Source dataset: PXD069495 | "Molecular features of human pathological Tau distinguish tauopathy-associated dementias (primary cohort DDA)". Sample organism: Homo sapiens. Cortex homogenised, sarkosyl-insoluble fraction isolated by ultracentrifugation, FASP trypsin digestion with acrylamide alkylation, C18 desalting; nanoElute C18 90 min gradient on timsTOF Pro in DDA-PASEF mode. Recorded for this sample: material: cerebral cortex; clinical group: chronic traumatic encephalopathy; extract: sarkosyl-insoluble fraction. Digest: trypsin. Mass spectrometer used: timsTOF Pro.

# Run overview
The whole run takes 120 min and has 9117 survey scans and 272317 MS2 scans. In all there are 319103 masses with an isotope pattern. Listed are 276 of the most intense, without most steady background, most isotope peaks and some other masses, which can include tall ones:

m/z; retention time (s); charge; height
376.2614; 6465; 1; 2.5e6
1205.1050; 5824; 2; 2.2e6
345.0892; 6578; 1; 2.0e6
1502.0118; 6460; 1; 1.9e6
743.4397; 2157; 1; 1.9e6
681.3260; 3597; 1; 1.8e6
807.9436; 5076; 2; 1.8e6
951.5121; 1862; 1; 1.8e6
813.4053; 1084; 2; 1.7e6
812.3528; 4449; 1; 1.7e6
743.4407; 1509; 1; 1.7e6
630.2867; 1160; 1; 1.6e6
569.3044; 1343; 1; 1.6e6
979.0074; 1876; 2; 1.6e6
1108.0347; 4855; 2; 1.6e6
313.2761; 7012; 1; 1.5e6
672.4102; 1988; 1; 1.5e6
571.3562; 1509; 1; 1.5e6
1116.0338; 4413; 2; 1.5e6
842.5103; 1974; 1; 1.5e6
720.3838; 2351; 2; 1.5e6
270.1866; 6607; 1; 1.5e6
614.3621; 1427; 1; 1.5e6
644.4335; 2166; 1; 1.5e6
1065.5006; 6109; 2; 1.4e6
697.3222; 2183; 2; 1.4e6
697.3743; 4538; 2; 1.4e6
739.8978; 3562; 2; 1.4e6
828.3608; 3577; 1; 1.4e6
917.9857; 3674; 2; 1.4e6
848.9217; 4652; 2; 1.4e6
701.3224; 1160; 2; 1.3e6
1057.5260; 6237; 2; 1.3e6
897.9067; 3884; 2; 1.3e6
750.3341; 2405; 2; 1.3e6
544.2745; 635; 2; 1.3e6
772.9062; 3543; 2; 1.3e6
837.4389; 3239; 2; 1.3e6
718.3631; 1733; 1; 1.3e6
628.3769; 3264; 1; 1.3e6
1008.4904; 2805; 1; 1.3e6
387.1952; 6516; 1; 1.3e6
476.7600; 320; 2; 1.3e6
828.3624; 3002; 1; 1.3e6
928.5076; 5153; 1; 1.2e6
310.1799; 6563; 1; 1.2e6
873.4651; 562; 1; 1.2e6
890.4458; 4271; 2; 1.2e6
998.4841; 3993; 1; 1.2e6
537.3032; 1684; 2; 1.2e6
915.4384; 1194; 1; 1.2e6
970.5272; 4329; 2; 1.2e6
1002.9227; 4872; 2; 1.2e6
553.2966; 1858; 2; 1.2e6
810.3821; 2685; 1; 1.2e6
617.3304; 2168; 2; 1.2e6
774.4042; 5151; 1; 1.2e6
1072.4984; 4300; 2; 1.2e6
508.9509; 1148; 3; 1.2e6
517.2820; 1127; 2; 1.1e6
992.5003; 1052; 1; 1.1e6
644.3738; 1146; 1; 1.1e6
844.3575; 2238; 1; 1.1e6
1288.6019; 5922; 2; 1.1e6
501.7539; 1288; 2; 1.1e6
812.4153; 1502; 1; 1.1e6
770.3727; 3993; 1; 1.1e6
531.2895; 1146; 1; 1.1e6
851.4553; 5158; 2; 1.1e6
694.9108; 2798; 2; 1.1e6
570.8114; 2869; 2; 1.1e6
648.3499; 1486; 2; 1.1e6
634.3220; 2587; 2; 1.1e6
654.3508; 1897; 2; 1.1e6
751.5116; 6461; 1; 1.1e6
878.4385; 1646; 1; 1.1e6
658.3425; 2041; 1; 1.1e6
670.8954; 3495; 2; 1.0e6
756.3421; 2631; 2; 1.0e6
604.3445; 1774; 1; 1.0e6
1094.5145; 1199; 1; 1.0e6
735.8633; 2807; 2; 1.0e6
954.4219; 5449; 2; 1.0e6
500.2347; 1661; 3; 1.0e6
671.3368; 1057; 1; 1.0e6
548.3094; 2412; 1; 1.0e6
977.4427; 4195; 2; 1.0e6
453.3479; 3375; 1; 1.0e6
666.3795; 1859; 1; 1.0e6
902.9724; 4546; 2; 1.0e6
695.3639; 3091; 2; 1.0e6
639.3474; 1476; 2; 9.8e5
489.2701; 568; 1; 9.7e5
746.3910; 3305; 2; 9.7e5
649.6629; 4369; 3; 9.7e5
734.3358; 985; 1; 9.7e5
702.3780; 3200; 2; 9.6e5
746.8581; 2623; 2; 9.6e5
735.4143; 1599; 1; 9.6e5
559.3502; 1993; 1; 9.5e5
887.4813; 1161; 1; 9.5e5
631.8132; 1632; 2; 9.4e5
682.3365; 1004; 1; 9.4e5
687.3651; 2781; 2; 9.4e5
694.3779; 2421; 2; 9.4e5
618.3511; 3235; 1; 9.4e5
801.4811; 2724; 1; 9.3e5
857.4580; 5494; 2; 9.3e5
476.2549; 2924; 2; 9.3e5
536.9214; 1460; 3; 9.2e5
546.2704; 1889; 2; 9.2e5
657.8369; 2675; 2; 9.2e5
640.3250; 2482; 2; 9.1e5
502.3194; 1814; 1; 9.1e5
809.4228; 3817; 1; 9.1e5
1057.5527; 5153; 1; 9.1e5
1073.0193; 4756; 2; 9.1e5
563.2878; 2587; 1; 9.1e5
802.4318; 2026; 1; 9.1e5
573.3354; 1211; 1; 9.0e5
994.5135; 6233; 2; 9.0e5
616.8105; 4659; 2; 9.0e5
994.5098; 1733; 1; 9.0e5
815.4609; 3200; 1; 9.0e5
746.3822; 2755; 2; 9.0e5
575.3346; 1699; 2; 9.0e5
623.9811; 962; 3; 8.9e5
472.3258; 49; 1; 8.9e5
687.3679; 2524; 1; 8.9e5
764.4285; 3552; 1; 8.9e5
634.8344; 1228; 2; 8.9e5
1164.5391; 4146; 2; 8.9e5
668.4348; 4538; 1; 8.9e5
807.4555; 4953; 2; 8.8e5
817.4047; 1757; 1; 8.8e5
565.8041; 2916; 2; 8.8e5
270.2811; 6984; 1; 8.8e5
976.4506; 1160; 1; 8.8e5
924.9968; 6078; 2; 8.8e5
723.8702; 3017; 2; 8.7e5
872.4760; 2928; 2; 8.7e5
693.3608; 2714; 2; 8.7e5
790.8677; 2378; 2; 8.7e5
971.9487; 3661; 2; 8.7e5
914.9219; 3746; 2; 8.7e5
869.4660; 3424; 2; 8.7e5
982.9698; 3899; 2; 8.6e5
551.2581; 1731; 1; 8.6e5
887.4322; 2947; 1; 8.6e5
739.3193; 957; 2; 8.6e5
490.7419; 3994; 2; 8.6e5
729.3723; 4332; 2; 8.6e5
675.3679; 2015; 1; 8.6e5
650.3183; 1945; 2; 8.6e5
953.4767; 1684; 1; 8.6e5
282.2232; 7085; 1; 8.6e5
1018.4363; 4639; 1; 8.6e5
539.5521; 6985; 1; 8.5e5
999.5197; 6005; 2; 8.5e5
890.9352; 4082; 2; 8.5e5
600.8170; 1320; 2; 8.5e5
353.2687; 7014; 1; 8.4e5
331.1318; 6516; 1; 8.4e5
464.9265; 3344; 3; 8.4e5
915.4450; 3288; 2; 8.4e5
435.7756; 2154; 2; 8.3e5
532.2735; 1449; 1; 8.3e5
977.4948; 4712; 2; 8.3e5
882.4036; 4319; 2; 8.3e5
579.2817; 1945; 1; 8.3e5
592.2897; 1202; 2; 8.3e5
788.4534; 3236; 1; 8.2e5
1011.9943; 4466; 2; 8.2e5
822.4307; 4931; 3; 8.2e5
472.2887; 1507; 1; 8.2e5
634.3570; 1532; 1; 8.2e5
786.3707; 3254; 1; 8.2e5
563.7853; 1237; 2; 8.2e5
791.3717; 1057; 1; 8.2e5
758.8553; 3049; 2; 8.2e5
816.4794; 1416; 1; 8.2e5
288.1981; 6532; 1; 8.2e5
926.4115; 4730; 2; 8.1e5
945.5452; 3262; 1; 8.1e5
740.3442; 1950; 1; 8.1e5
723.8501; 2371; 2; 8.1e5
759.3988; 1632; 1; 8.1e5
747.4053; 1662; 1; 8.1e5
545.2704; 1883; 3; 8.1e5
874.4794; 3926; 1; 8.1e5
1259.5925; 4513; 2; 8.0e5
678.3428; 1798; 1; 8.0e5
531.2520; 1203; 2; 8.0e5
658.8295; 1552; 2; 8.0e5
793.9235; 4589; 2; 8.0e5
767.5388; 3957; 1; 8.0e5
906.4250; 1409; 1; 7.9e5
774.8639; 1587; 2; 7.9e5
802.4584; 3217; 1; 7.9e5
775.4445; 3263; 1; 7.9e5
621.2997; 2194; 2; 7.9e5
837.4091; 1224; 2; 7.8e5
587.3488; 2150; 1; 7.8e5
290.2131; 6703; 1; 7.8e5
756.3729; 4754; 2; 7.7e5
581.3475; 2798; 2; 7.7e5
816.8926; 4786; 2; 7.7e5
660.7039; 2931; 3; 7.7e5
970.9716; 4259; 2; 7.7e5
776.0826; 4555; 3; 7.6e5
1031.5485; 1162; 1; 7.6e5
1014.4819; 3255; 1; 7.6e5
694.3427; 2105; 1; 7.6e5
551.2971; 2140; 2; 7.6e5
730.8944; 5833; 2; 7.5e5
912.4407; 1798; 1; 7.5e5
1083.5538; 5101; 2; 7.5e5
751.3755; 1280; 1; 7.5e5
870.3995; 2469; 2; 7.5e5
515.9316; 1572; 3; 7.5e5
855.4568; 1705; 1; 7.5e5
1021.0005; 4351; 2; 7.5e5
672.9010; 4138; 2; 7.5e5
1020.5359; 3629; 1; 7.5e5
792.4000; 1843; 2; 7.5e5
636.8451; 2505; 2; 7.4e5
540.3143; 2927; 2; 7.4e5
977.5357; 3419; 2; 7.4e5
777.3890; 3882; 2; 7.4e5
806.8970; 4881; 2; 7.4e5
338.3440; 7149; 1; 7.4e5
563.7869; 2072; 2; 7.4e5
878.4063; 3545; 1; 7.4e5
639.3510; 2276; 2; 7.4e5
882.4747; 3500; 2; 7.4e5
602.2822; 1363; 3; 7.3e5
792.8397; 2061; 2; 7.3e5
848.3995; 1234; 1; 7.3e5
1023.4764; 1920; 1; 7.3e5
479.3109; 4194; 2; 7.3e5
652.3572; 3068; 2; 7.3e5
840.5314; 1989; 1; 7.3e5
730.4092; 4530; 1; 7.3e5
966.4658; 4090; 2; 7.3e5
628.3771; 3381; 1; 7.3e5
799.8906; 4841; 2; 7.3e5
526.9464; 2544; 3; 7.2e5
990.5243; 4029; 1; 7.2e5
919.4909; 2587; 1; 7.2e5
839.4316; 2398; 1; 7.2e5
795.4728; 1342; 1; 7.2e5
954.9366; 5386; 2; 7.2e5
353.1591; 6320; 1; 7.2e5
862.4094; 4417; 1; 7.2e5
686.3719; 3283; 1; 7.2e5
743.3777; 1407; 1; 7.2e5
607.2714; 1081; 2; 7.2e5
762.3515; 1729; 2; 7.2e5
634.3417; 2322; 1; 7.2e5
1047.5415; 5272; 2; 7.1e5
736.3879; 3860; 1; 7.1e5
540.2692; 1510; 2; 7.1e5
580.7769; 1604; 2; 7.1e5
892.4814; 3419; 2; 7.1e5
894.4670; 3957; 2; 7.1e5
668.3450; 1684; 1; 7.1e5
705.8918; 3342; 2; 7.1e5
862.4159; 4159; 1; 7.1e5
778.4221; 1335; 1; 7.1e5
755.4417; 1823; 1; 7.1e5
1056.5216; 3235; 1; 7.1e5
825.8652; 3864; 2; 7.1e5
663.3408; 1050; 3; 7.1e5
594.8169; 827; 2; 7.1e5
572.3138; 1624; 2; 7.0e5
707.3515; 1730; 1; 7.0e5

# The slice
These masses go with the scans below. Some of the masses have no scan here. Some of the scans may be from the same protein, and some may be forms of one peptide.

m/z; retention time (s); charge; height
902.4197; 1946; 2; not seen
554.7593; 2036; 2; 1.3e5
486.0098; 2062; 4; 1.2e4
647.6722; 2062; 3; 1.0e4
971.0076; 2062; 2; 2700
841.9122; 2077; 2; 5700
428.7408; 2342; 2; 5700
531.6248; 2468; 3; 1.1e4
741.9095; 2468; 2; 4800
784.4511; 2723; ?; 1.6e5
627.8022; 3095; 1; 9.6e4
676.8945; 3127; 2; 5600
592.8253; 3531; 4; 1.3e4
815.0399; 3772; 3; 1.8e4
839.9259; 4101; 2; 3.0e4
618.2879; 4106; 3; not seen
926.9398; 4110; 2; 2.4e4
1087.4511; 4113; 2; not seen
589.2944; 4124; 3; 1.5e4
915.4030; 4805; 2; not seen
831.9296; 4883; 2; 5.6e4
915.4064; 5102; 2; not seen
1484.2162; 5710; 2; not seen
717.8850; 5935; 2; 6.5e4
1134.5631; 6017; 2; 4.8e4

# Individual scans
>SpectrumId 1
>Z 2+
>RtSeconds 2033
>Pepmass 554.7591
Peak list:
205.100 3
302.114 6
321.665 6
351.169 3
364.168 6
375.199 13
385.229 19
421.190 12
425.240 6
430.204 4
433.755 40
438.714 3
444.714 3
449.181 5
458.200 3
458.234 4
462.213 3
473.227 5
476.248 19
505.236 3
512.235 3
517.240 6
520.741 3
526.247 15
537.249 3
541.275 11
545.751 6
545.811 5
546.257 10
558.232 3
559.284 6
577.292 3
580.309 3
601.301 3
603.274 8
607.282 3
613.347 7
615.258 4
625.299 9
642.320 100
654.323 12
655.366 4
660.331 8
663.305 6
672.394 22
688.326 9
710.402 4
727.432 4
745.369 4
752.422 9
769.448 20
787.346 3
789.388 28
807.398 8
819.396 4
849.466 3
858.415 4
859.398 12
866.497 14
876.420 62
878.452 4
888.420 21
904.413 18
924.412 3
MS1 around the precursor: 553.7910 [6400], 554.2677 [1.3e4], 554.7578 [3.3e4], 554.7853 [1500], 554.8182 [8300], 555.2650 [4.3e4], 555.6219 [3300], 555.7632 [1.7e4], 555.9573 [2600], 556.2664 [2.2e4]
Peptide: no peptide assigned

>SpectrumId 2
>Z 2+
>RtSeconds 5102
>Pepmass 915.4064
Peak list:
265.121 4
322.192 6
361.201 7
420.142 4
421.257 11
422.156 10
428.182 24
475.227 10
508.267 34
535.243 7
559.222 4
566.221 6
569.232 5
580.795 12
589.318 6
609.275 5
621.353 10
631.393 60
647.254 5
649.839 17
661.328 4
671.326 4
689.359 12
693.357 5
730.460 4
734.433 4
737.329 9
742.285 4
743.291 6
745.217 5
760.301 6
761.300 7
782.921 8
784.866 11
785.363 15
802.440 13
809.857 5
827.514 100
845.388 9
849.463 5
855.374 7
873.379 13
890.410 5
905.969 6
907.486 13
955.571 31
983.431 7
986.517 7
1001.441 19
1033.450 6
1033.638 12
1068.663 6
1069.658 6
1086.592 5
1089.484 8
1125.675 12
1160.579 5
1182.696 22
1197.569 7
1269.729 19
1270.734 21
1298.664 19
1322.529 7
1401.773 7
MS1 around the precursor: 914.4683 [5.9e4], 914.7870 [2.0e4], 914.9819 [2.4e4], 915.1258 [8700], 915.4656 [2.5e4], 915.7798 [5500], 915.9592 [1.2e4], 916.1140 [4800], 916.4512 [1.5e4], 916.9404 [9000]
Peptide: SC(+47.98)SSSC(+71.04)AVHDLIFWR, doubtful, 35%; else none of these, leaning, 65%
Source protein: Isoform 3 of Reticulon-3 (RTN3, O95197-3) (or a close relative), if the peptide is right
Interpreted peaks: y2 361.201 | y3 508.267 | y4 621.353 | y5 734.433 | b7 745.217 | y6 849.463 | y7 986.517 | b12 1322.529

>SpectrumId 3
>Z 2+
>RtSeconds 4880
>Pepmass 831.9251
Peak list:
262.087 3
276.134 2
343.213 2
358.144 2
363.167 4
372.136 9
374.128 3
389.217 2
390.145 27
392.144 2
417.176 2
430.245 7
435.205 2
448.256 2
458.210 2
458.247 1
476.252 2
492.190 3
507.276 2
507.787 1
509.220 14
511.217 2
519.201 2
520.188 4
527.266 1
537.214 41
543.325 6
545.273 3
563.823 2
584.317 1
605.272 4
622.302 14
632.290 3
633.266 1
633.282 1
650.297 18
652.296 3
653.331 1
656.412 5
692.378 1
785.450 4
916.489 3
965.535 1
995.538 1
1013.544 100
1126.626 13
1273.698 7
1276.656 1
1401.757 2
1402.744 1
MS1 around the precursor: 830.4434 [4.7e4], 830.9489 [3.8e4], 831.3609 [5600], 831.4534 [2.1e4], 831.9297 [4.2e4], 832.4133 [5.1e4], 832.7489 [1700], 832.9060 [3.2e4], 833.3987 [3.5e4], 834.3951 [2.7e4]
Peptide: C(+71.04)SQFIPMEIISAPR, confident, 99%
Source protein: Cytosolic 10-formyltetrahydrofolate dehydrogenase (ALDH1L1, O75891)
Interpreted peaks: b2 262.087 | internal-QF 276.134 | y3 343.213 | internal-PME 358.144 | internal-SQF 363.167 | b3-H2O 372.136 | internal-QFI 389.217 | b3 390.145 | y4 430.245 | internal-SQFI 476.252 | y9^2+ 507.276 | a4 509.220 | b4-H2O 519.201 | b4-NH3 520.188 | b4 537.214 | y5 543.325 | y10^2+ 563.823 | a5 622.302 | b5-H2O 632.290 | b5-NH3 633.266 | b5 650.297 | y6 656.412 | y12-H2O^2+ 692.378 | y7 785.450 | y8 916.489 | y9-H2O 995.538 | y9 1013.544 | y10 1126.626 | y11 1273.698 | y12 1401.757

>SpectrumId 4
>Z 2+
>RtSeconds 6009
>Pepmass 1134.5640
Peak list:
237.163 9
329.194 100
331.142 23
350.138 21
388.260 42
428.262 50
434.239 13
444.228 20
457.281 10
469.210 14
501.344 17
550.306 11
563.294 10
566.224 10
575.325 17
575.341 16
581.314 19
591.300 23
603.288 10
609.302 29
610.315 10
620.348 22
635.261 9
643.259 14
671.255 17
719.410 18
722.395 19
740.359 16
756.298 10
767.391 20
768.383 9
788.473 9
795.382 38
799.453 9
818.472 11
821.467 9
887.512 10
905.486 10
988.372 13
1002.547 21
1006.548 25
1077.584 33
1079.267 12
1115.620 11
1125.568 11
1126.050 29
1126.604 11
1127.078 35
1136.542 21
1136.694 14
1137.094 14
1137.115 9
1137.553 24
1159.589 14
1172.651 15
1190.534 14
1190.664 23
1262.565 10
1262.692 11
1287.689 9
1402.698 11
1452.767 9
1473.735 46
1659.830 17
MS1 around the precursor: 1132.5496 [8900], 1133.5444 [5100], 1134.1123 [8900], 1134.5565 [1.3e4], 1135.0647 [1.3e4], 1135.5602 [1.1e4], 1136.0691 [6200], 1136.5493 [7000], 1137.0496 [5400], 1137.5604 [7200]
Peptide: GGFSIFWADDGLDTGDLLLQK, confident, 99%
Source protein: Cytosolic 10-formyltetrahydrofolate dehydrogenase (ALDH1L1, O75891)
Interpreted peaks: b4-H2O 331.142 | y3 388.260 | b5-H2O 444.228 | y4 501.344 | b6-H2O 591.300 | b6 609.302 | a7 767.391 | b7 795.382 | y8 887.512 | y9 1002.547 | y10 1115.620 | prec-H2O^2+ 1125.568 | prec-NH3^2+ 1126.050 | y11 1172.651 | y12 1287.689 | y13 1402.698 | y14 1473.735 | y15 1659.830
Likely also present: YDAFC(+71.04)FTSALAGQVFFVPGR [z=2] - y3 329.194 | y4 428.262 | y6 722.395 | y7 821.467 | y9 1006.548 | y10 1077.584 | y11 1190.664

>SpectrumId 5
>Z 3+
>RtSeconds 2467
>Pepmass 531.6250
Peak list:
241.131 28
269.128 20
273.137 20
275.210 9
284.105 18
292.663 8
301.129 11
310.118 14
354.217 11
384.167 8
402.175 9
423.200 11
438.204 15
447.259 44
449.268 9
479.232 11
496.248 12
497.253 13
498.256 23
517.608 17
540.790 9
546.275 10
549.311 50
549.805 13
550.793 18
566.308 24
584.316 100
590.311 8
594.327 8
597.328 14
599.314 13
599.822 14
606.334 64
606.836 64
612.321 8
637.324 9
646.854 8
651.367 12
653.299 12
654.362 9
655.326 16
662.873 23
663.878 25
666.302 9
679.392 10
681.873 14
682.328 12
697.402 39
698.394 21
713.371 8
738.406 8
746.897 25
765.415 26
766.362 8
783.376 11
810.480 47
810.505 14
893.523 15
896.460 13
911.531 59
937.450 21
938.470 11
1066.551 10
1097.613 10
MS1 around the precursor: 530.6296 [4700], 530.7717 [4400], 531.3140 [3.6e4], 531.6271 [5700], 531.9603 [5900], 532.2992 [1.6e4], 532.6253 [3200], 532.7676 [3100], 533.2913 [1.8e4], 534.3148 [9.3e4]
Peptide: GAS(-18.01)AINWTLIHGDKK, fairly confident, 85%; else none of these, doubtful, 15%
Source protein: Cytosolic 10-formyltetrahydrofolate dehydrogenase (ALDH1L1, O75891)
Interpreted peaks: a4 241.131 | b4 269.128 | internal-NW-CO 273.137 | y2 275.210 | y5^2+ 292.663 | internal-NW 301.129 | internal-NWT-H2O 384.167 | internal-NWT 402.175 | internal-IHGD 423.200 | y4 447.259 | b6-NH3 479.232 | b6 496.248 | y9-NH3^2+ 540.790 | y9^2+ 549.311 | y5-H2O 566.308 | y5 584.316 | y10-H2O^2+ 597.328 | y10^2+ 606.334 | y10^2+ 13C 606.836 | y11-NH3^2+ 654.362 | y11^2+ 662.873 | y6-H2O 679.392 | b7 682.328 | y6 697.402 | y12^2+ 698.394 | b8-NH3 766.362 | b8 783.376 | y7 810.480 | y8-H2O 893.523 | b9 896.460 | y8 911.531 | y9 1097.613

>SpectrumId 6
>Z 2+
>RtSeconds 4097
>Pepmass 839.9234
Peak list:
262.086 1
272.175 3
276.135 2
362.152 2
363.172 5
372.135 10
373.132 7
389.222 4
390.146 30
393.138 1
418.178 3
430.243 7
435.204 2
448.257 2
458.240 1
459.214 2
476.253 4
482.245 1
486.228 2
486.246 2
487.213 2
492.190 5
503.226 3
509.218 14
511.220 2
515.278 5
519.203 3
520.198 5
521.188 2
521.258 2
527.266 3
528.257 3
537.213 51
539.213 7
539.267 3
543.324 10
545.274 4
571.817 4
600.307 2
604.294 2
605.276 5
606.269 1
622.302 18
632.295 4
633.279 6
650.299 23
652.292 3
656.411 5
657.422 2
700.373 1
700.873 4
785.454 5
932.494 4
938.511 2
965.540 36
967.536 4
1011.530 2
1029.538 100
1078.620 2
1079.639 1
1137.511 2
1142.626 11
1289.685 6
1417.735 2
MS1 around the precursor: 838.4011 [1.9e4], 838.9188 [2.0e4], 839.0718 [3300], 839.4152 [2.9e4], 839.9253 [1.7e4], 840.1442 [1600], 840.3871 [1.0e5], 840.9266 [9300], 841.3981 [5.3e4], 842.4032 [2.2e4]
Compared with scan 3, this peptide measures about 16.00 Da heavier. Shared peaks include that scan's b2, b3, b4, b5, y4, y5, y6 and y7. Shifted by that mass, divided by the ion's charge: that scan's y8 to 932.494, y9 to 1029.538, y9^2+ to 515.278, y10 to 1142.626, y10^2+ to 571.817.
Peptide: C(+71.04)SQFIPM(+15.99)EIISAPR, confident, 99%
Source protein: Cytosolic 10-formyltetrahydrofolate dehydrogenase (ALDH1L1, O75891)
Interpreted peaks: b2 262.086 | y2 272.175 | internal-QF 276.135 | a3 362.152 | b3-H2O 372.135 | internal-QFI 389.222 | b3 390.146 | y4 430.243 | y8-NH3^2+ 458.240 | internal-SQFI 476.253 | a4 509.218 | y9^2+ 515.278 | b4-H2O 519.203 | b4 537.213 | y5 543.324 | y10^2+ 571.817 | internal-PM(+15.99)EII 600.307 | a5 622.302 | b5-H2O 632.295 | b5-NH3 633.279 | b5 650.299 | y6 656.411 | y12-H2O^2+ 700.373 | y12-NH3^2+ 700.873 | y7 785.454 | y8 932.494 | y9-CH4SO 965.540 | y9-H2O 1011.530 | y9 1029.538 | y10 1142.626 | y11 1289.685 | y12 1417.735

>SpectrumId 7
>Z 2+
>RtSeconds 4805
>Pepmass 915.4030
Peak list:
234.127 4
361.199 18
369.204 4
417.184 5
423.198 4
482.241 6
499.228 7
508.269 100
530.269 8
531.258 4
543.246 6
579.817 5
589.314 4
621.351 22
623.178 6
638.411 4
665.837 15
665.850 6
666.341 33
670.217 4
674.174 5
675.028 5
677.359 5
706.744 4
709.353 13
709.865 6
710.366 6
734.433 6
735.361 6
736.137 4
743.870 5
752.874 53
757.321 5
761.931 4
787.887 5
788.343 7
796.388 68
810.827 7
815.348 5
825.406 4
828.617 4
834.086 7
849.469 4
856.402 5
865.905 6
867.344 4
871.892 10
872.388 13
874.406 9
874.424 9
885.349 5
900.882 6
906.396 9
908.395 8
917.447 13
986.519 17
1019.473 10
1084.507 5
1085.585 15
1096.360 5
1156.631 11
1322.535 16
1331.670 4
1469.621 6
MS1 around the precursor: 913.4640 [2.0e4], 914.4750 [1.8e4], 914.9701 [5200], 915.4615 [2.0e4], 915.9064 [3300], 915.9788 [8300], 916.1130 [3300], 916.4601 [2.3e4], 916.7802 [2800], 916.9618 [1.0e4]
Peptide: SC(+47.98)SSSC(+71.04)AVHDLIFWR, fairly confident, 90%
Source protein: Isoform 3 of Reticulon-3 (RTN3, O95197-3) (or a close relative)
Interpreted peaks: y2 361.199 | internal-AVHD 423.198 | y3 508.269 | y4 621.351 | y10^2+ 665.837 | b6 674.174 | y11^2+ 709.353 | y5 734.433 | y12-H2O^2+ 743.870 | y12^2+ 752.874 | y13-NH3^2+ 787.887 | y13^2+ 796.388 | y6 849.469 | y14^2+ 871.892 | y14^2+ 13C 872.388 | prec-H2O^2+ 906.396 | y7 986.519 | y8 1085.585 | b10 1096.360 | y9 1156.631 | b12 1322.535 | b13 1469.621

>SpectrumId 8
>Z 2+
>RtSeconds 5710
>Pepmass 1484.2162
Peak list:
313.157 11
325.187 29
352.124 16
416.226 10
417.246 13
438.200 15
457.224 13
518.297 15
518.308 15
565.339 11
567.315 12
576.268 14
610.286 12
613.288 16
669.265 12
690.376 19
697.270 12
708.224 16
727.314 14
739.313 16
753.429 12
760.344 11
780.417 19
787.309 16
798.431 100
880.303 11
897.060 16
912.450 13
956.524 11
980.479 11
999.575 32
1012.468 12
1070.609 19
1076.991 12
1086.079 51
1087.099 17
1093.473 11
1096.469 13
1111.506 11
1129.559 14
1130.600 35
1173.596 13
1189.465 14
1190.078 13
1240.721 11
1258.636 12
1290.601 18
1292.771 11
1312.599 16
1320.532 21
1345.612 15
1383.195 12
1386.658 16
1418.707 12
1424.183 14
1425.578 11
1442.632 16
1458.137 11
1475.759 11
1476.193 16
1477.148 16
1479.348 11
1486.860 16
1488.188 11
Peptide: FDDYQGSLLAGQC(+71.04)EEAVAPLVTATIER, tentative, 60%; else none of these, tentative, 40%
Source protein: LanC-like protein 3 (LANCL3, Q6ZV70), if the peptide is right
Interpreted peaks: y3 417.246 | y4 518.297 | y6 690.376 | y9 999.575 | y10 1070.609 | b10-NH3 1093.473 | y12 1240.721

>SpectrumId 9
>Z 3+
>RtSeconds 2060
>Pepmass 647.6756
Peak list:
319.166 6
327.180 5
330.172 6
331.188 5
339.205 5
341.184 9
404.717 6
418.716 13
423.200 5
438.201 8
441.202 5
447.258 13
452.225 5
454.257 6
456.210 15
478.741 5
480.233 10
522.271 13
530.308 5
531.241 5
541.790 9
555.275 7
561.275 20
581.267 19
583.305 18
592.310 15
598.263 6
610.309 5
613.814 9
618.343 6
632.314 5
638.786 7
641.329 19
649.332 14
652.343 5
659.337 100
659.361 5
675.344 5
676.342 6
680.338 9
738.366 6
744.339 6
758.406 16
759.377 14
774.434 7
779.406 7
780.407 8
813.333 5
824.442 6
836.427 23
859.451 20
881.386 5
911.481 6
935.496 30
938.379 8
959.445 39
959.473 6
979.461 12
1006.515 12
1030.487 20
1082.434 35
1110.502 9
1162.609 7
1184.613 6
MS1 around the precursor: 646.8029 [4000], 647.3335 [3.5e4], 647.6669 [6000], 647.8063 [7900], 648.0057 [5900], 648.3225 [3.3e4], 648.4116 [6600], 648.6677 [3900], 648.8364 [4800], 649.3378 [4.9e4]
Peptide: KEGHEVVGVFTVPDKDGK, confident, 99%
Source protein: Cytosolic 10-formyltetrahydrofolate dehydrogenase (ALDH1L1, O75891)
Interpreted peaks: y3 319.166 | y6^2+ 330.172 | internal-PDK 341.184 | b8^2+ 418.716 | internal-GHEV 423.200 | y4 447.258 | b4 452.225 | internal-PDKD 456.210 | b10^2+ 541.790 | b5 581.267 | b11-H2O^2+ 583.305 | b11^2+ 592.310 | y6-H2O 641.329 | a6 652.343 | y6 659.337 | b6 680.338 | y7 758.406 | b7 779.406 | b8 836.427 | y8 859.451 | b9 935.496 | y9 1006.515 | y11 1162.609

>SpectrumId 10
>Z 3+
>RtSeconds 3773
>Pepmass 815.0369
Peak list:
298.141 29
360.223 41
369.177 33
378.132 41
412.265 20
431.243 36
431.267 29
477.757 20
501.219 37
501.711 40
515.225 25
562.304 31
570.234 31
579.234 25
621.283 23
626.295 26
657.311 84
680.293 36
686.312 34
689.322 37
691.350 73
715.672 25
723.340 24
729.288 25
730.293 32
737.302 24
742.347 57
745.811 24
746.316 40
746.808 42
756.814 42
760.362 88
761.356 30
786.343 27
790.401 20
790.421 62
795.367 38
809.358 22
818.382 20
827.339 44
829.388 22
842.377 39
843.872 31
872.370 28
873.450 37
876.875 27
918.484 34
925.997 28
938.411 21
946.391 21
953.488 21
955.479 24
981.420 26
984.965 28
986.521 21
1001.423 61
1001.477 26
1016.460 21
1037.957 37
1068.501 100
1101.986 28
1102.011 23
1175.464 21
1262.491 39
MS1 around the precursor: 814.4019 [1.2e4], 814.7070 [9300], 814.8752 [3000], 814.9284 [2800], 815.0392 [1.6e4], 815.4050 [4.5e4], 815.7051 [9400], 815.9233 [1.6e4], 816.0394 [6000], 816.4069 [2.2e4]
Peptide: LRGDDEEGEC(+71.04)SIDYVEMAVNK, confident, 99%
Source protein: Cytosolic 10-formyltetrahydrofolate dehydrogenase (ALDH1L1, O75891)
Interpreted peaks: y3 360.223 | y4 431.267 | b9^2+ 501.219 | y5 562.304 | b10-H2O^2+ 579.234 | y11-NH3^2+ 626.295 | b6 686.312 | y6 691.350 | b13-NH3^2+ 737.302 | b13^2+ 745.811 | b13^2+ 13C 746.316 | y13^2+ 786.343 | y7 790.421 | prec-NH3^3+ 809.358 | b14^2+ 827.339 | b8 872.370 | b15^2+ 876.875 | y8 953.488 | b9 1001.423 | y9 1068.501 | b10 1175.464 | b11 1262.491

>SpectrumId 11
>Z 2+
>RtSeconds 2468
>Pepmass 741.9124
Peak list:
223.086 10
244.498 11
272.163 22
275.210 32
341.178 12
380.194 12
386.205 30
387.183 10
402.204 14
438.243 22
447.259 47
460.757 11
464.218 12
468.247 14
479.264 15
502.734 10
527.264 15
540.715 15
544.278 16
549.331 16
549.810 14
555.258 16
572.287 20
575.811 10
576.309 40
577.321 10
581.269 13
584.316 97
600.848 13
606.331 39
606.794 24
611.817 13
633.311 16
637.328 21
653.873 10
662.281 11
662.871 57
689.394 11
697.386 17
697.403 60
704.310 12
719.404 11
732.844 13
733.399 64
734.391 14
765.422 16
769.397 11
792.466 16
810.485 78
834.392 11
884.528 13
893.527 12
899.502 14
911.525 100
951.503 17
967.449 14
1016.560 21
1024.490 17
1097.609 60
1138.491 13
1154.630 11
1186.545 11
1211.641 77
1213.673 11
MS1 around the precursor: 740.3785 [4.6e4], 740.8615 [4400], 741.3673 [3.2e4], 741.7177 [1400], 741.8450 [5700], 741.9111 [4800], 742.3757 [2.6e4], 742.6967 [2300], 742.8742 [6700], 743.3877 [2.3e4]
Relative to scan 5, this peptide measures about 110.04 Da lighter. The two peak together, so the shorter may have broken off the longer in the ion source. Shared peaks include that scan's y4, y5, y6, y7, y8, y9, y10^2+ and y11^2+. Moved by the same mass: that scan's b6 to 386.205 (b4 here), b7 to 572.287 (b5 here).
Peptide: SAINWTLIHGDKK, confident, 99%
Source protein: Cytosolic 10-formyltetrahydrofolate dehydrogenase (ALDH1L1, O75891)
Interpreted peaks: b3 272.163 | y2 275.210 | b4 386.205 | y4 447.259 | b5-NH3 555.258 | b5 572.287 | y5 584.316 | y10^2+ 606.331 | y11-H2O^2+ 653.873 | y11^2+ 662.871 | y12-H2O^2+ 689.394 | y6 697.403 | prec-NH3^2+ 733.399 | b7-NH3 769.397 | y7-H2O 792.466 | y7 810.485 | y8-H2O 893.527 | b8 899.502 | y8 911.525 | y9 1097.609 | y10 1211.641

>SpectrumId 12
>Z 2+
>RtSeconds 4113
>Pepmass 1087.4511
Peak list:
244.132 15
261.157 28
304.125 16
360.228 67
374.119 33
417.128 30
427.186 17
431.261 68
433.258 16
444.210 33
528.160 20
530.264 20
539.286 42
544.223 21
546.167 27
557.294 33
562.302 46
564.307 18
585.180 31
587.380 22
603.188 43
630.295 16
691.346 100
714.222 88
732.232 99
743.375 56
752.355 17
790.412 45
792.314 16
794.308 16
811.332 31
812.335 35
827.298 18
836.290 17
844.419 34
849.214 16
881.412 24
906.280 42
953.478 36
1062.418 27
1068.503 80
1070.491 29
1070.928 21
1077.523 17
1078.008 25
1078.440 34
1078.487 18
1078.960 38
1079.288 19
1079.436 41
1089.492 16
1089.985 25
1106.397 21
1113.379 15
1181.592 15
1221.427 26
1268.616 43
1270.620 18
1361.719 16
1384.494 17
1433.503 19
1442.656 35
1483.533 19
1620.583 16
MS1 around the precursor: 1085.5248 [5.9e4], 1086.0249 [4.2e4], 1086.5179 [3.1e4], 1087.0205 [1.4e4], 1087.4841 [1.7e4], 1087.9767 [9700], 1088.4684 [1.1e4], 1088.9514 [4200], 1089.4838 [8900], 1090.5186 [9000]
Relative to scan 10, this peptide measures about 269.20 Da lighter. Shared peaks include scan 10's y3, y4, y5, y6, y7, y8 and y9. Shifted by that mass: that scan's b9 to 732.232 (b7 here), b10 to 906.280 (b8 here).
Peptide: GDDEEGEC(+71.04)SIDYVEMAVNK, confident, 99%
Source protein: Cytosolic 10-formyltetrahydrofolate dehydrogenase (ALDH1L1, O75891)
Interpreted peaks: y2-NH3 244.132 | y2 261.157 | y3 360.228 | internal-DEE 374.119 | b4 417.128 | y4 431.261 | b5-H2O 528.160 | b5 546.167 | y5 562.302 | b6-H2O 585.180 | b6 603.188 | y6 691.346 | b7-H2O 714.222 | b7 732.232 | y7 790.412 | b8 906.280 | y8 953.478 | y9 1068.503 | prec-H2O^2+ 1078.440 | b10 1106.397 | y10 1181.592 | b11 1221.427 | y11 1268.616 | b12 1384.494 | y12 1442.656 | b13 1483.533

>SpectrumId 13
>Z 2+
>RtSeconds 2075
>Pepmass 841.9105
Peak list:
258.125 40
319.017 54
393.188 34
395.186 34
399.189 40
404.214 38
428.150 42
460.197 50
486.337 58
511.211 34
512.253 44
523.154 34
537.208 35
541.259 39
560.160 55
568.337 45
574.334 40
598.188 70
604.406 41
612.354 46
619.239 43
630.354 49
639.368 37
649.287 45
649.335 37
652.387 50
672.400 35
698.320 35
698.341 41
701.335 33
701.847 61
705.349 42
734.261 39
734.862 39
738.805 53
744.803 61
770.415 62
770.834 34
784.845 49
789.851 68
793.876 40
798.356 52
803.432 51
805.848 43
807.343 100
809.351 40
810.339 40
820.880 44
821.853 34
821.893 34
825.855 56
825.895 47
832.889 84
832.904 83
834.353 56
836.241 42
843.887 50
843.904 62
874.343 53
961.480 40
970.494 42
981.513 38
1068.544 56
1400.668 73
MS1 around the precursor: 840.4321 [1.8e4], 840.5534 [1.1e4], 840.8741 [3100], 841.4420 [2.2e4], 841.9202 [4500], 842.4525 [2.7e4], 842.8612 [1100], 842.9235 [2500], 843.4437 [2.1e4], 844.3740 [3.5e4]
Peptide: GPGASSGTSGDHGELVVR, leaning, 80%; else none of these, doubtful, 20%
Source protein: Elongation factor 1-delta (EEF1D, P29692), if the peptide is right
Interpreted peaks: y4 486.337 | y6 672.400 | prec-H2O^2+ 832.904 | b11 874.343 | y9 981.513 | y10 1068.544 | y14 1400.668

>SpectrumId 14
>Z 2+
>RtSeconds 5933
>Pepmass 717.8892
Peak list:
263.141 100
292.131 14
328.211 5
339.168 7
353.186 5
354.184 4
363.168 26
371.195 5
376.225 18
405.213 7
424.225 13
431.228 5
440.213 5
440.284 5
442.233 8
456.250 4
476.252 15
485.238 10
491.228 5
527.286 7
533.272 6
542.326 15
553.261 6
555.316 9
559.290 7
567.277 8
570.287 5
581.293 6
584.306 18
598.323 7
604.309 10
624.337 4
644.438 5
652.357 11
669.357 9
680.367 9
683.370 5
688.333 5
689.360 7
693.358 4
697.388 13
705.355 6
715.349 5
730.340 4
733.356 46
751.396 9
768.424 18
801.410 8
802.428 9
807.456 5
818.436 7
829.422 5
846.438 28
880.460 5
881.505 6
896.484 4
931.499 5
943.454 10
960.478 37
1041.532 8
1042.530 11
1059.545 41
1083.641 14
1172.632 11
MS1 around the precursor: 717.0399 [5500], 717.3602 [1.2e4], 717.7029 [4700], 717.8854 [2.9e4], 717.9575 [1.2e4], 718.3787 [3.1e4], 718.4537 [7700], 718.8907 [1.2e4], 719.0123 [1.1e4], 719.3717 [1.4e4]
Peptide: YQALGAELNVLPF, confident, 99%
Source protein: Cytosolic 10-formyltetrahydrofolate dehydrogenase (ALDH1L1, O75891)
Interpreted peaks: y2 263.141 | b2 292.131 | b3 363.168 | internal-LGAE 371.195 | y3 376.225 | b4 476.252 | b5 533.272 | b6 604.309 | a7 705.355 | b7-H2O 715.349 | b7 733.356 | b8-NH3 829.422 | b8 846.438 | b9-NH3 943.454 | b9 960.478 | b10-H2O 1041.532 | b10-NH3 1042.530 | b10 1059.545 | b11 1172.632

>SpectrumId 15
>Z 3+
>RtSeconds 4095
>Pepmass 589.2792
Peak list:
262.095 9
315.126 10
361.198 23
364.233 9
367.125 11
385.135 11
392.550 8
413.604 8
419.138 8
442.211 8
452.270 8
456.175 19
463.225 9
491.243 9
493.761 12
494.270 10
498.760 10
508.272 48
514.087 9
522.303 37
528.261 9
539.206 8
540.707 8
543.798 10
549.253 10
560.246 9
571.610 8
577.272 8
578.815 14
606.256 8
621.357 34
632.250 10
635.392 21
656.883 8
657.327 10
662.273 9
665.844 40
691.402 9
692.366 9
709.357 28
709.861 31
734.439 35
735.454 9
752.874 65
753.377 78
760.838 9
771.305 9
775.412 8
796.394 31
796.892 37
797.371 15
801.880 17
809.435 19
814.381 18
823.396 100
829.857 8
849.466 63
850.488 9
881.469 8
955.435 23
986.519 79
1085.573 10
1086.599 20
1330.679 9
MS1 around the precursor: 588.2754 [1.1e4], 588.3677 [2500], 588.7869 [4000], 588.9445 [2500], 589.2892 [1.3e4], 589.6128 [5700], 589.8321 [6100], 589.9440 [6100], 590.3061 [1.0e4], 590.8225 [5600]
Relative to scan 7, the neutral mass is about 63.98 Da lighter. Shared peaks include that scan's y5, y6, y7, y8, y10^2+, y11^2+, y12^2+ and y13^2+.
Peptide: C(+71.04)SSSC(+71.04)AVHDLIFWR, confident, 99%
Source protein: Isoform 3 of Reticulon-3 (RTN3, O95197-3) (or a close relative)
Interpreted peaks: y2 361.198 | y3-NH3 491.243 | y7^2+ 493.761 | y3 508.272 | y9^2+ 578.815 | y4 621.357 | y10-NH3^2+ 657.327 | y10^2+ 665.844 | y11^2+ 709.357 | y11^2+ 13C 709.861 | y5 734.439 | y12^2+ 752.874 | y12^2+ 13C 753.377 | y13^2+ 796.394 | y13^2+ 13C 796.892 | y6 849.466 | y7 986.519 | y8 1085.573 | y10 1330.679

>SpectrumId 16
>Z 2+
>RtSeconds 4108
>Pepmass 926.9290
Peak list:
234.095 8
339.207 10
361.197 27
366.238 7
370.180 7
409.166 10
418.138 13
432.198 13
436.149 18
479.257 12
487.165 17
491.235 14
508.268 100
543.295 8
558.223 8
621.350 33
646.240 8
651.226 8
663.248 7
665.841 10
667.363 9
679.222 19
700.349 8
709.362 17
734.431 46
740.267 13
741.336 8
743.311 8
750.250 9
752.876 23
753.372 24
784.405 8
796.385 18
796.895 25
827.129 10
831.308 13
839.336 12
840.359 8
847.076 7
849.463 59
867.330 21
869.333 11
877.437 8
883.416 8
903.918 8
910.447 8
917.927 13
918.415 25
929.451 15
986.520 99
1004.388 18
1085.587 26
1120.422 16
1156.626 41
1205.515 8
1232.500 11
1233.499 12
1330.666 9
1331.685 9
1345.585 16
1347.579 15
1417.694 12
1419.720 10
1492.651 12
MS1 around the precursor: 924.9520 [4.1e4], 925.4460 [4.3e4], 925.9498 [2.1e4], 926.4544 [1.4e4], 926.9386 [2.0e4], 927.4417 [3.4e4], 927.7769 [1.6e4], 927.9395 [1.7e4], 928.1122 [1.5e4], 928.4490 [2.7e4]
Against scan 7, this peptide measures about 23.05 Da heavier. The peaks in common include scan 7's y6, y7, y8, y9, y10^2+, y11^2+, y12^2+ and y13^2+. Moved by the same mass, divided by the ion's charge: that scan's b12 to 1345.585, b13 to 1492.651, y14^2+ to 883.416.
Peptide: SC(+71.04)SSSC(+71.04)AVHDLIFWR, confident, 99%
Source protein: Isoform 3 of Reticulon-3 (RTN3, O95197-3) (or a close relative)
Interpreted peaks: a2 234.095 | y2 361.197 | b4-H2O 418.138 | b4 436.149 | internal-HDLI 479.257 | y3-NH3 491.235 | y3 508.268 | y8^2+ 543.295 | y4 621.350 | y10^2+ 665.841 | b6-H2O 679.222 | y11-H2O^2+ 700.349 | y11^2+ 709.362 | y5 734.431 | b7-H2O 750.250 | y12^2+ 752.876 | y12^2+ 13C 753.372 | y13^2+ 796.385 | a8 839.336 | y6 849.463 | b8 867.330 | y14^2+ 883.416 | prec-H2O^2+ 917.927 | prec-NH3^2+ 918.415 | y7 986.520 | b9 1004.388 | y8 1085.587 | y9 1156.626 | b11 1232.500 | b11 13C 1233.499 | y10 1330.666 | b12 1345.585 | y11 1417.694 | b13 1492.651

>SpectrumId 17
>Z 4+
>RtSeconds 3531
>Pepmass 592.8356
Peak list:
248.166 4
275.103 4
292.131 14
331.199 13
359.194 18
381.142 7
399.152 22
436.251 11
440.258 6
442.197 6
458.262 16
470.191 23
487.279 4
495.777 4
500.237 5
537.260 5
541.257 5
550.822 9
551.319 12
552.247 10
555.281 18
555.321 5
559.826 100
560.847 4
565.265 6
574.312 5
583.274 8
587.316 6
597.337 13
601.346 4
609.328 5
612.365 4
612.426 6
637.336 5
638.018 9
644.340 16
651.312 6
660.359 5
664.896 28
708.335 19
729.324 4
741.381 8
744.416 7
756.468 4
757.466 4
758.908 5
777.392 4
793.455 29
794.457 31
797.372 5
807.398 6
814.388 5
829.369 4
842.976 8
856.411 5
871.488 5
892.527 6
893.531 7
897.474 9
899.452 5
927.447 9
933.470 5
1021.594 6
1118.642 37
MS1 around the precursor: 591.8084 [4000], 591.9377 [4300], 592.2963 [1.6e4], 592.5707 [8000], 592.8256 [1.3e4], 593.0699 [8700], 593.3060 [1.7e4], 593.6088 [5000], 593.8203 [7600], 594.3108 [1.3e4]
Peptide: TSGLVPEGDALPIPGAHRPGVVTK, confident, 99%
Source protein: Cytosolic 10-formyltetrahydrofolate dehydrogenase (ALDH1L1, O75891)
Interpreted peaks: a4 331.199 | b4 359.194 | internal-PEGD 399.152 | b5-H2O 440.258 | b5 458.262 | internal-PEGDA 470.191 | y11-H2O^2+ 550.822 | y11-NH3^2+ 551.319 | b6 555.321 | y11^2+ 559.826 | internal-PEGDAL 583.274 | y13^2+ 664.896 | b8 741.381 | y7 756.468 | y17^2+ 842.976 | b9 856.411 | y8 893.531 | a10 899.452 | b10 927.447 | y10 1021.594 | y11 1118.642

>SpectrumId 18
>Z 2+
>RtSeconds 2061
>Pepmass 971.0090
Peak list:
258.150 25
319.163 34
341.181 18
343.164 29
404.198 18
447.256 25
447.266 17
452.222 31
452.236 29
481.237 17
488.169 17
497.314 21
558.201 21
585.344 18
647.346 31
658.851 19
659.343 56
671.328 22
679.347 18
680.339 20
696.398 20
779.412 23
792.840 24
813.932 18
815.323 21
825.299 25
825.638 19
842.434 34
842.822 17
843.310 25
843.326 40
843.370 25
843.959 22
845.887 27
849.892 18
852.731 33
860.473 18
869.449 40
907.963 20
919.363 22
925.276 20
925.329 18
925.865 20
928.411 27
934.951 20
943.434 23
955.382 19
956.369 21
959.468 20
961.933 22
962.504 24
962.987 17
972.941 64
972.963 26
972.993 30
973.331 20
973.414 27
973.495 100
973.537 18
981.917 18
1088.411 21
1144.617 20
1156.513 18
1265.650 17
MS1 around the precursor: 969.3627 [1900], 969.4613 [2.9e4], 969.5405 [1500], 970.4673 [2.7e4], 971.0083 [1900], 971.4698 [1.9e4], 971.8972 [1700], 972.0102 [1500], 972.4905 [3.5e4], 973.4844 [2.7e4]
Same neutral mass as scan 9, in a different charge state and at about the same time. Shared peaks include that scan's b4, b6, b7, y3, y4 and y6.
Peptide: KEGHEVVGVFTVPDKDGK, confident, 99%
Source protein: Cytosolic 10-formyltetrahydrofolate dehydrogenase (ALDH1L1, O75891)
Interpreted peaks: b2 258.150 | y3 319.163 | internal-PDK 341.181 | y4 447.256 | internal-VFTV 447.266 | b4 452.222 | y6 659.343 | b6 680.339 | b7 779.412 | y15^2+ 813.932 | y16^2+ 842.434 | b16^2+ 869.449 | prec-NH3^2+ 962.504 | y11-H2O 1144.617 | b12-NH3 1265.650

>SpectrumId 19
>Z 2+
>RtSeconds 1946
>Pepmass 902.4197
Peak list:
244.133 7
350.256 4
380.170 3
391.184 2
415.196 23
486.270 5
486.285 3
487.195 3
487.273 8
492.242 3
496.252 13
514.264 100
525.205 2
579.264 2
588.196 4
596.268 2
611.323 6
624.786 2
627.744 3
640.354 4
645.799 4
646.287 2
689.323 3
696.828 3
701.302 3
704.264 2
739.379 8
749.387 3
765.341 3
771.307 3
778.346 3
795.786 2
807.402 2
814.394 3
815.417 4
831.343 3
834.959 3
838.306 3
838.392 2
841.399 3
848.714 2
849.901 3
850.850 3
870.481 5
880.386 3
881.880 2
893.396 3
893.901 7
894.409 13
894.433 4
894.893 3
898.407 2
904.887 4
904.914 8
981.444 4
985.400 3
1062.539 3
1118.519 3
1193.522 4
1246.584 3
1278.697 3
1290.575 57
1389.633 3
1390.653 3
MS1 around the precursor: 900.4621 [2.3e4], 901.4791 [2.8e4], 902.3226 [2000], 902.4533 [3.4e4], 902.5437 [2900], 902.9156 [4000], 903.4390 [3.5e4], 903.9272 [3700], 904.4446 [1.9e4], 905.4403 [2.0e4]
Peptide: GNDKVPGAWTEAC(+71.04)EQK, fairly confident, 90%
Source protein: Cytosolic 10-formyltetrahydrofolate dehydrogenase (ALDH1L1, O75891)
Interpreted peaks: b4 415.196 | a5 486.270 | b5-H2O 496.252 | b5 514.264 | b6 611.323 | y11^2+ 645.799 | b8 739.379 | b14^2+ 765.341 | y6 778.346 | prec-NH3^2+ 893.901 | prec-NH3^2+ 13C 894.409 | y10 1193.522 | y11 1290.575 | y12 1389.633

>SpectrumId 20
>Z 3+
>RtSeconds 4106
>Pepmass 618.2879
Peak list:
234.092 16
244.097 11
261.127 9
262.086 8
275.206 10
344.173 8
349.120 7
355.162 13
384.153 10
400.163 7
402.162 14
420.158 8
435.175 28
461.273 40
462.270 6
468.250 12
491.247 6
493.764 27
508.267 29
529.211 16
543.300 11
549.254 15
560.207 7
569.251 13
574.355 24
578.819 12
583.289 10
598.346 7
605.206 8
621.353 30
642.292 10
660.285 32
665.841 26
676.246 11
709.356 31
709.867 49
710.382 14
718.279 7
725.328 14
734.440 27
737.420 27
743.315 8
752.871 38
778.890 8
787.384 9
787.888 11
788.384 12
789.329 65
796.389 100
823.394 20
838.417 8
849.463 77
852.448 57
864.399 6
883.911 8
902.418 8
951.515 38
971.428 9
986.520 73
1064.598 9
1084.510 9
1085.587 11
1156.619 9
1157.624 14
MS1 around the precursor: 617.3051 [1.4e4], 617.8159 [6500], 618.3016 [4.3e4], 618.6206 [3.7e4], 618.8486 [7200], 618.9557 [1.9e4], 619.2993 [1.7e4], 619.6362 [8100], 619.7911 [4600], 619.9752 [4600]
The same neutral mass as scan 16, in a different charge state and at about the same time. Shared peaks include that scan's y7, y8, y8^2+, y9, y10^2+, y11^2+, y12^2+ and y13^2+.
Peptide: SC(+71.04)SSSC(+71.04)AVHDLIFWR, confident, 99%
Source protein: Isoform 3 of Reticulon-3 (RTN3, O95197-3) (or a close relative)
Interpreted peaks: a2 234.092 | b2 262.086 | y2-NH3 344.173 | b3 349.120 | internal-SSC(+71.04)A 420.158 | y7^2+ 493.764 | y3 508.267 | y8^2+ 543.300 | b10^2+ 560.207 | y9^2+ 578.819 | y4 621.353 | y10^2+ 665.841 | y11^2+ 709.356 | y5 734.440 | y12^2+ 752.871 | y13-H2O^2+ 787.384 | y13-H2O^2+ 13C 787.888 | y13-H2O^2+ 13C2 788.384 | y13^2+ 796.389 | y6 849.463 | y7 986.520 | y8 1085.587 | y9 1156.619
Likely also present: LM(+15.99)C(+71.04)PQEIVDYIADKK [z=3] - b2 261.127 | y2 275.206 | b3 435.175 | y4 461.273 | y5 574.355 | b5 660.285 | y6 737.420 | b6 789.329 | y7 852.448 | b7 902.418 | y8 951.515 | y9 1064.598

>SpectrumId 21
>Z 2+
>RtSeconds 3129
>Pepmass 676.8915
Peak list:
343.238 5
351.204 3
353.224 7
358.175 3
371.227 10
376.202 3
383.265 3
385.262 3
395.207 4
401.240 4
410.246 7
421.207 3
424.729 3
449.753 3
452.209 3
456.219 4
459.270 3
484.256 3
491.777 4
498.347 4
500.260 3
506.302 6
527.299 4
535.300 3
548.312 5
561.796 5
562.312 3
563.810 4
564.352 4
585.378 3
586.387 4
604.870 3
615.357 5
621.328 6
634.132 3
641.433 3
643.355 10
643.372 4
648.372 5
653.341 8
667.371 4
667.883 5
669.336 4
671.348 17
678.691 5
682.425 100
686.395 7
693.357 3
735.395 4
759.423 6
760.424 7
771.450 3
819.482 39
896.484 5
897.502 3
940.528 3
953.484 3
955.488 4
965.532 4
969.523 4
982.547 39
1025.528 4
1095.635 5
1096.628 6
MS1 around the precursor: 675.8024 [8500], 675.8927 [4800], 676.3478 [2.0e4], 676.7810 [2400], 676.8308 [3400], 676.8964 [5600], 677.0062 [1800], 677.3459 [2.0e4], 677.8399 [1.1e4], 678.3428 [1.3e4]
Peptide: GSIIYHPSLLPR, fairly confident, 95%
Source protein: Cytosolic 10-formyltetrahydrofolate dehydrogenase (ALDH1L1, O75891) (or a close relative)
Interpreted peaks: b4-H2O 353.224 | b4 371.227 | y3 385.262 | y7-H2O^2+ 401.240 | y7^2+ 410.246 | y8^2+ 491.777 | y4 498.347 | internal-IIYH 527.299 | y9^2+ 548.312 | y5 585.378 | y10^2+ 604.870 | a6 643.355 | y11^2+ 648.372 | b6-H2O 653.341 | prec-H2O^2+ 667.883 | b6 671.348 | y6 682.425 | y7 819.482 | y8-NH3 965.532 | y8 982.547 | y9 1095.635

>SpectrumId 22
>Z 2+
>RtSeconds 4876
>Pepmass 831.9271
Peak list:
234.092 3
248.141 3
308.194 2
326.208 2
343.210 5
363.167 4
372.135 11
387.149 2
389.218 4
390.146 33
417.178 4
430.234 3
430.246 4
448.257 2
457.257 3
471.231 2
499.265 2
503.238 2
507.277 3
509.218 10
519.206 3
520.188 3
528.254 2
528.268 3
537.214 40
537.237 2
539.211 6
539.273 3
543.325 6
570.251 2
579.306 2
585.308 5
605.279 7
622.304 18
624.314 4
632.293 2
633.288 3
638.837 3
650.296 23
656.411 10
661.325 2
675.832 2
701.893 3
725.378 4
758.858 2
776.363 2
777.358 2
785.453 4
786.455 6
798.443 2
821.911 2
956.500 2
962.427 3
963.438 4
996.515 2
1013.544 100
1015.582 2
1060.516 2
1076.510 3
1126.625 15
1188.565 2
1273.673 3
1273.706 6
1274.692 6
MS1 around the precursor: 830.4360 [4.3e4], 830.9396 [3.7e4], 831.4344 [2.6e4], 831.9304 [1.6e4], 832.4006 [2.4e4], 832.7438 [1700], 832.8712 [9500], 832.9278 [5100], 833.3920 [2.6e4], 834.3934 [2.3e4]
The same precursor as scan 3 and at about the same time. Recurring here: scan 3's y4, y5, y6, y7, y9, y9^2+, y10 and y11.
Peptide: C(+71.04)SQFIPMEIISAPR, confident, 99%
Source protein: Cytosolic 10-formyltetrahydrofolate dehydrogenase (ALDH1L1, O75891)
Interpreted peaks: a2 234.092 | y3 343.210 | internal-SQF 363.167 | b3-H2O 372.135 | internal-QFI 389.218 | b3 390.146 | y4 430.246 | internal-IPME 471.231 | y9^2+ 507.277 | a4 509.218 | b4-H2O 519.206 | b4-NH3 520.188 | b4 537.214 | y5 543.325 | a5 622.304 | b5-H2O 632.293 | b5 650.296 | y6 656.411 | y7 785.453 | y9-NH3 996.515 | y9 1013.544 | y10 1126.625 | y11 1273.706

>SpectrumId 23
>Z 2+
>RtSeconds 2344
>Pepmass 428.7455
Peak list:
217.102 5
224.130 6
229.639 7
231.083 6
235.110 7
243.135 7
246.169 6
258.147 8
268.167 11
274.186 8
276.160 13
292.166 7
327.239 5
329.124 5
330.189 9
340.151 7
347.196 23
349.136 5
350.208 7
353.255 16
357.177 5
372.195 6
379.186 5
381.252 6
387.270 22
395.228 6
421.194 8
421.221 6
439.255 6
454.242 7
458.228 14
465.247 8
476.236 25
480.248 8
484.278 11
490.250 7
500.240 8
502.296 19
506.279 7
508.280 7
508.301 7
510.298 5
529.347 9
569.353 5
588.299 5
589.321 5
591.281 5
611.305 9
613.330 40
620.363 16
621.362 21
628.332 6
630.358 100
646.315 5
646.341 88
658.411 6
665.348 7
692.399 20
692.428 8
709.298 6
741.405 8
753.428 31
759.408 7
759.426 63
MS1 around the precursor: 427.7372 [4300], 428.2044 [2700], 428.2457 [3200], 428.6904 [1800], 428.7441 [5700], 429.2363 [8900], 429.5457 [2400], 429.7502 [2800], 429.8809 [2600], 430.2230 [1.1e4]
Peptide: PLGLEAEK, confident, 99%
Source protein: Cytosolic 10-formyltetrahydrofolate dehydrogenase (ALDH1L1, O75891)
Interpreted peaks: y2-H2O 258.147 | b3 268.167 | y2 276.160 | y3 347.196 | a4 353.255 | b4 381.252 | y4-H2O 458.228 | y4 476.236 | b5 510.298 | y5 589.321 | y6-H2O 628.332 | y6 646.341 | y7-H2O 741.405 | y7 759.426

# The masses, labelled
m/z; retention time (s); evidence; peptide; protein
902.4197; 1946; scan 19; GNDKVPGAWTEAC(+71.04)EQK; ALDH1L1
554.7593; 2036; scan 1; unassigned; -
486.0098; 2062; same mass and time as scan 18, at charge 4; KEGHEVVGVFTVPDKDGK; ALDH1L1
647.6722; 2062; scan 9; KEGHEVVGVFTVPDKDGK; ALDH1L1
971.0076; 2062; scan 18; KEGHEVVGVFTVPDKDGK; ALDH1L1
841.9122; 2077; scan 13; GPGASSGTSGDHGELVVR (uncertain); EEF1D, if the peptide is right
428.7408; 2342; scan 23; PLGLEAEK; ALDH1L1
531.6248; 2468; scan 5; GAS(-18.01)AINWTLIHGDKK; ALDH1L1
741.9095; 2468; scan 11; SAINWTLIHGDKK; ALDH1L1
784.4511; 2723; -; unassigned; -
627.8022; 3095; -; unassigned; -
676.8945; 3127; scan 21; GSIIYHPSLLPR; ALDH1L1 (or a close relative)
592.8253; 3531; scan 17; TSGLVPEGDALPIPGAHRPGVVTK; ALDH1L1
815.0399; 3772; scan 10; LRGDDEEGEC(+71.04)SIDYVEMAVNK; ALDH1L1
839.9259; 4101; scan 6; C(+71.04)SQFIPM(+15.99)EIISAPR; ALDH1L1
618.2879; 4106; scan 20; SC(+71.04)SSSC(+71.04)AVHDLIFWR; RTN3 (or a close relative)
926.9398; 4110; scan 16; SC(+71.04)SSSC(+71.04)AVHDLIFWR; RTN3 (or a close relative)
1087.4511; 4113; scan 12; GDDEEGEC(+71.04)SIDYVEMAVNK; ALDH1L1
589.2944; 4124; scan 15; C(+71.04)SSSC(+71.04)AVHDLIFWR; RTN3 (or a close relative)
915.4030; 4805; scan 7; SC(+47.98)SSSC(+71.04)AVHDLIFWR; RTN3 (or a close relative)
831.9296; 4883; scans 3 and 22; C(+71.04)SQFIPMEIISAPR; ALDH1L1
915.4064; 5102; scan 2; SC(+47.98)SSSC(+71.04)AVHDLIFWR (only a guess); RTN3 (or a close relative), if the peptide is right
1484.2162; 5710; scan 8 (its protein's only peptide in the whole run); FDDYQGSLLAGQC(+71.04)EEAVAPLVTATIER (uncertain); LANCL3, if the peptide is right (rests on one peptide)
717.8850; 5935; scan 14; YQALGAELNVLPF; ALDH1L1
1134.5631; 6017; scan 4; GGFSIFWADDGLDTGDLLLQK; ALDH1L1

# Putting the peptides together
- Scans 3, 4, 5, 6, 9, 10, 11, 12, 14, 17, 18, 19, 21, 22 and 23: 12 peptides of Cytosolic 10-formyltetrahydrofolate dehydrogenase (ALDH1L1, O75891). These scans cover residues 21-38, 41-48, 73-99, 101-112, 115-150, 226-241, 251-274 and 395-415 of its 902 residues. 1 of the peptides could also come from a close relative.
- Scans 7, 15, 16 and 20: 2 peptides of Isoform 3 of Reticulon-3 (RTN3, O95197-3). These scans cover residues 41-55 of its 236 residues. Each could also come from a close relative. Scan 2 may belong here too.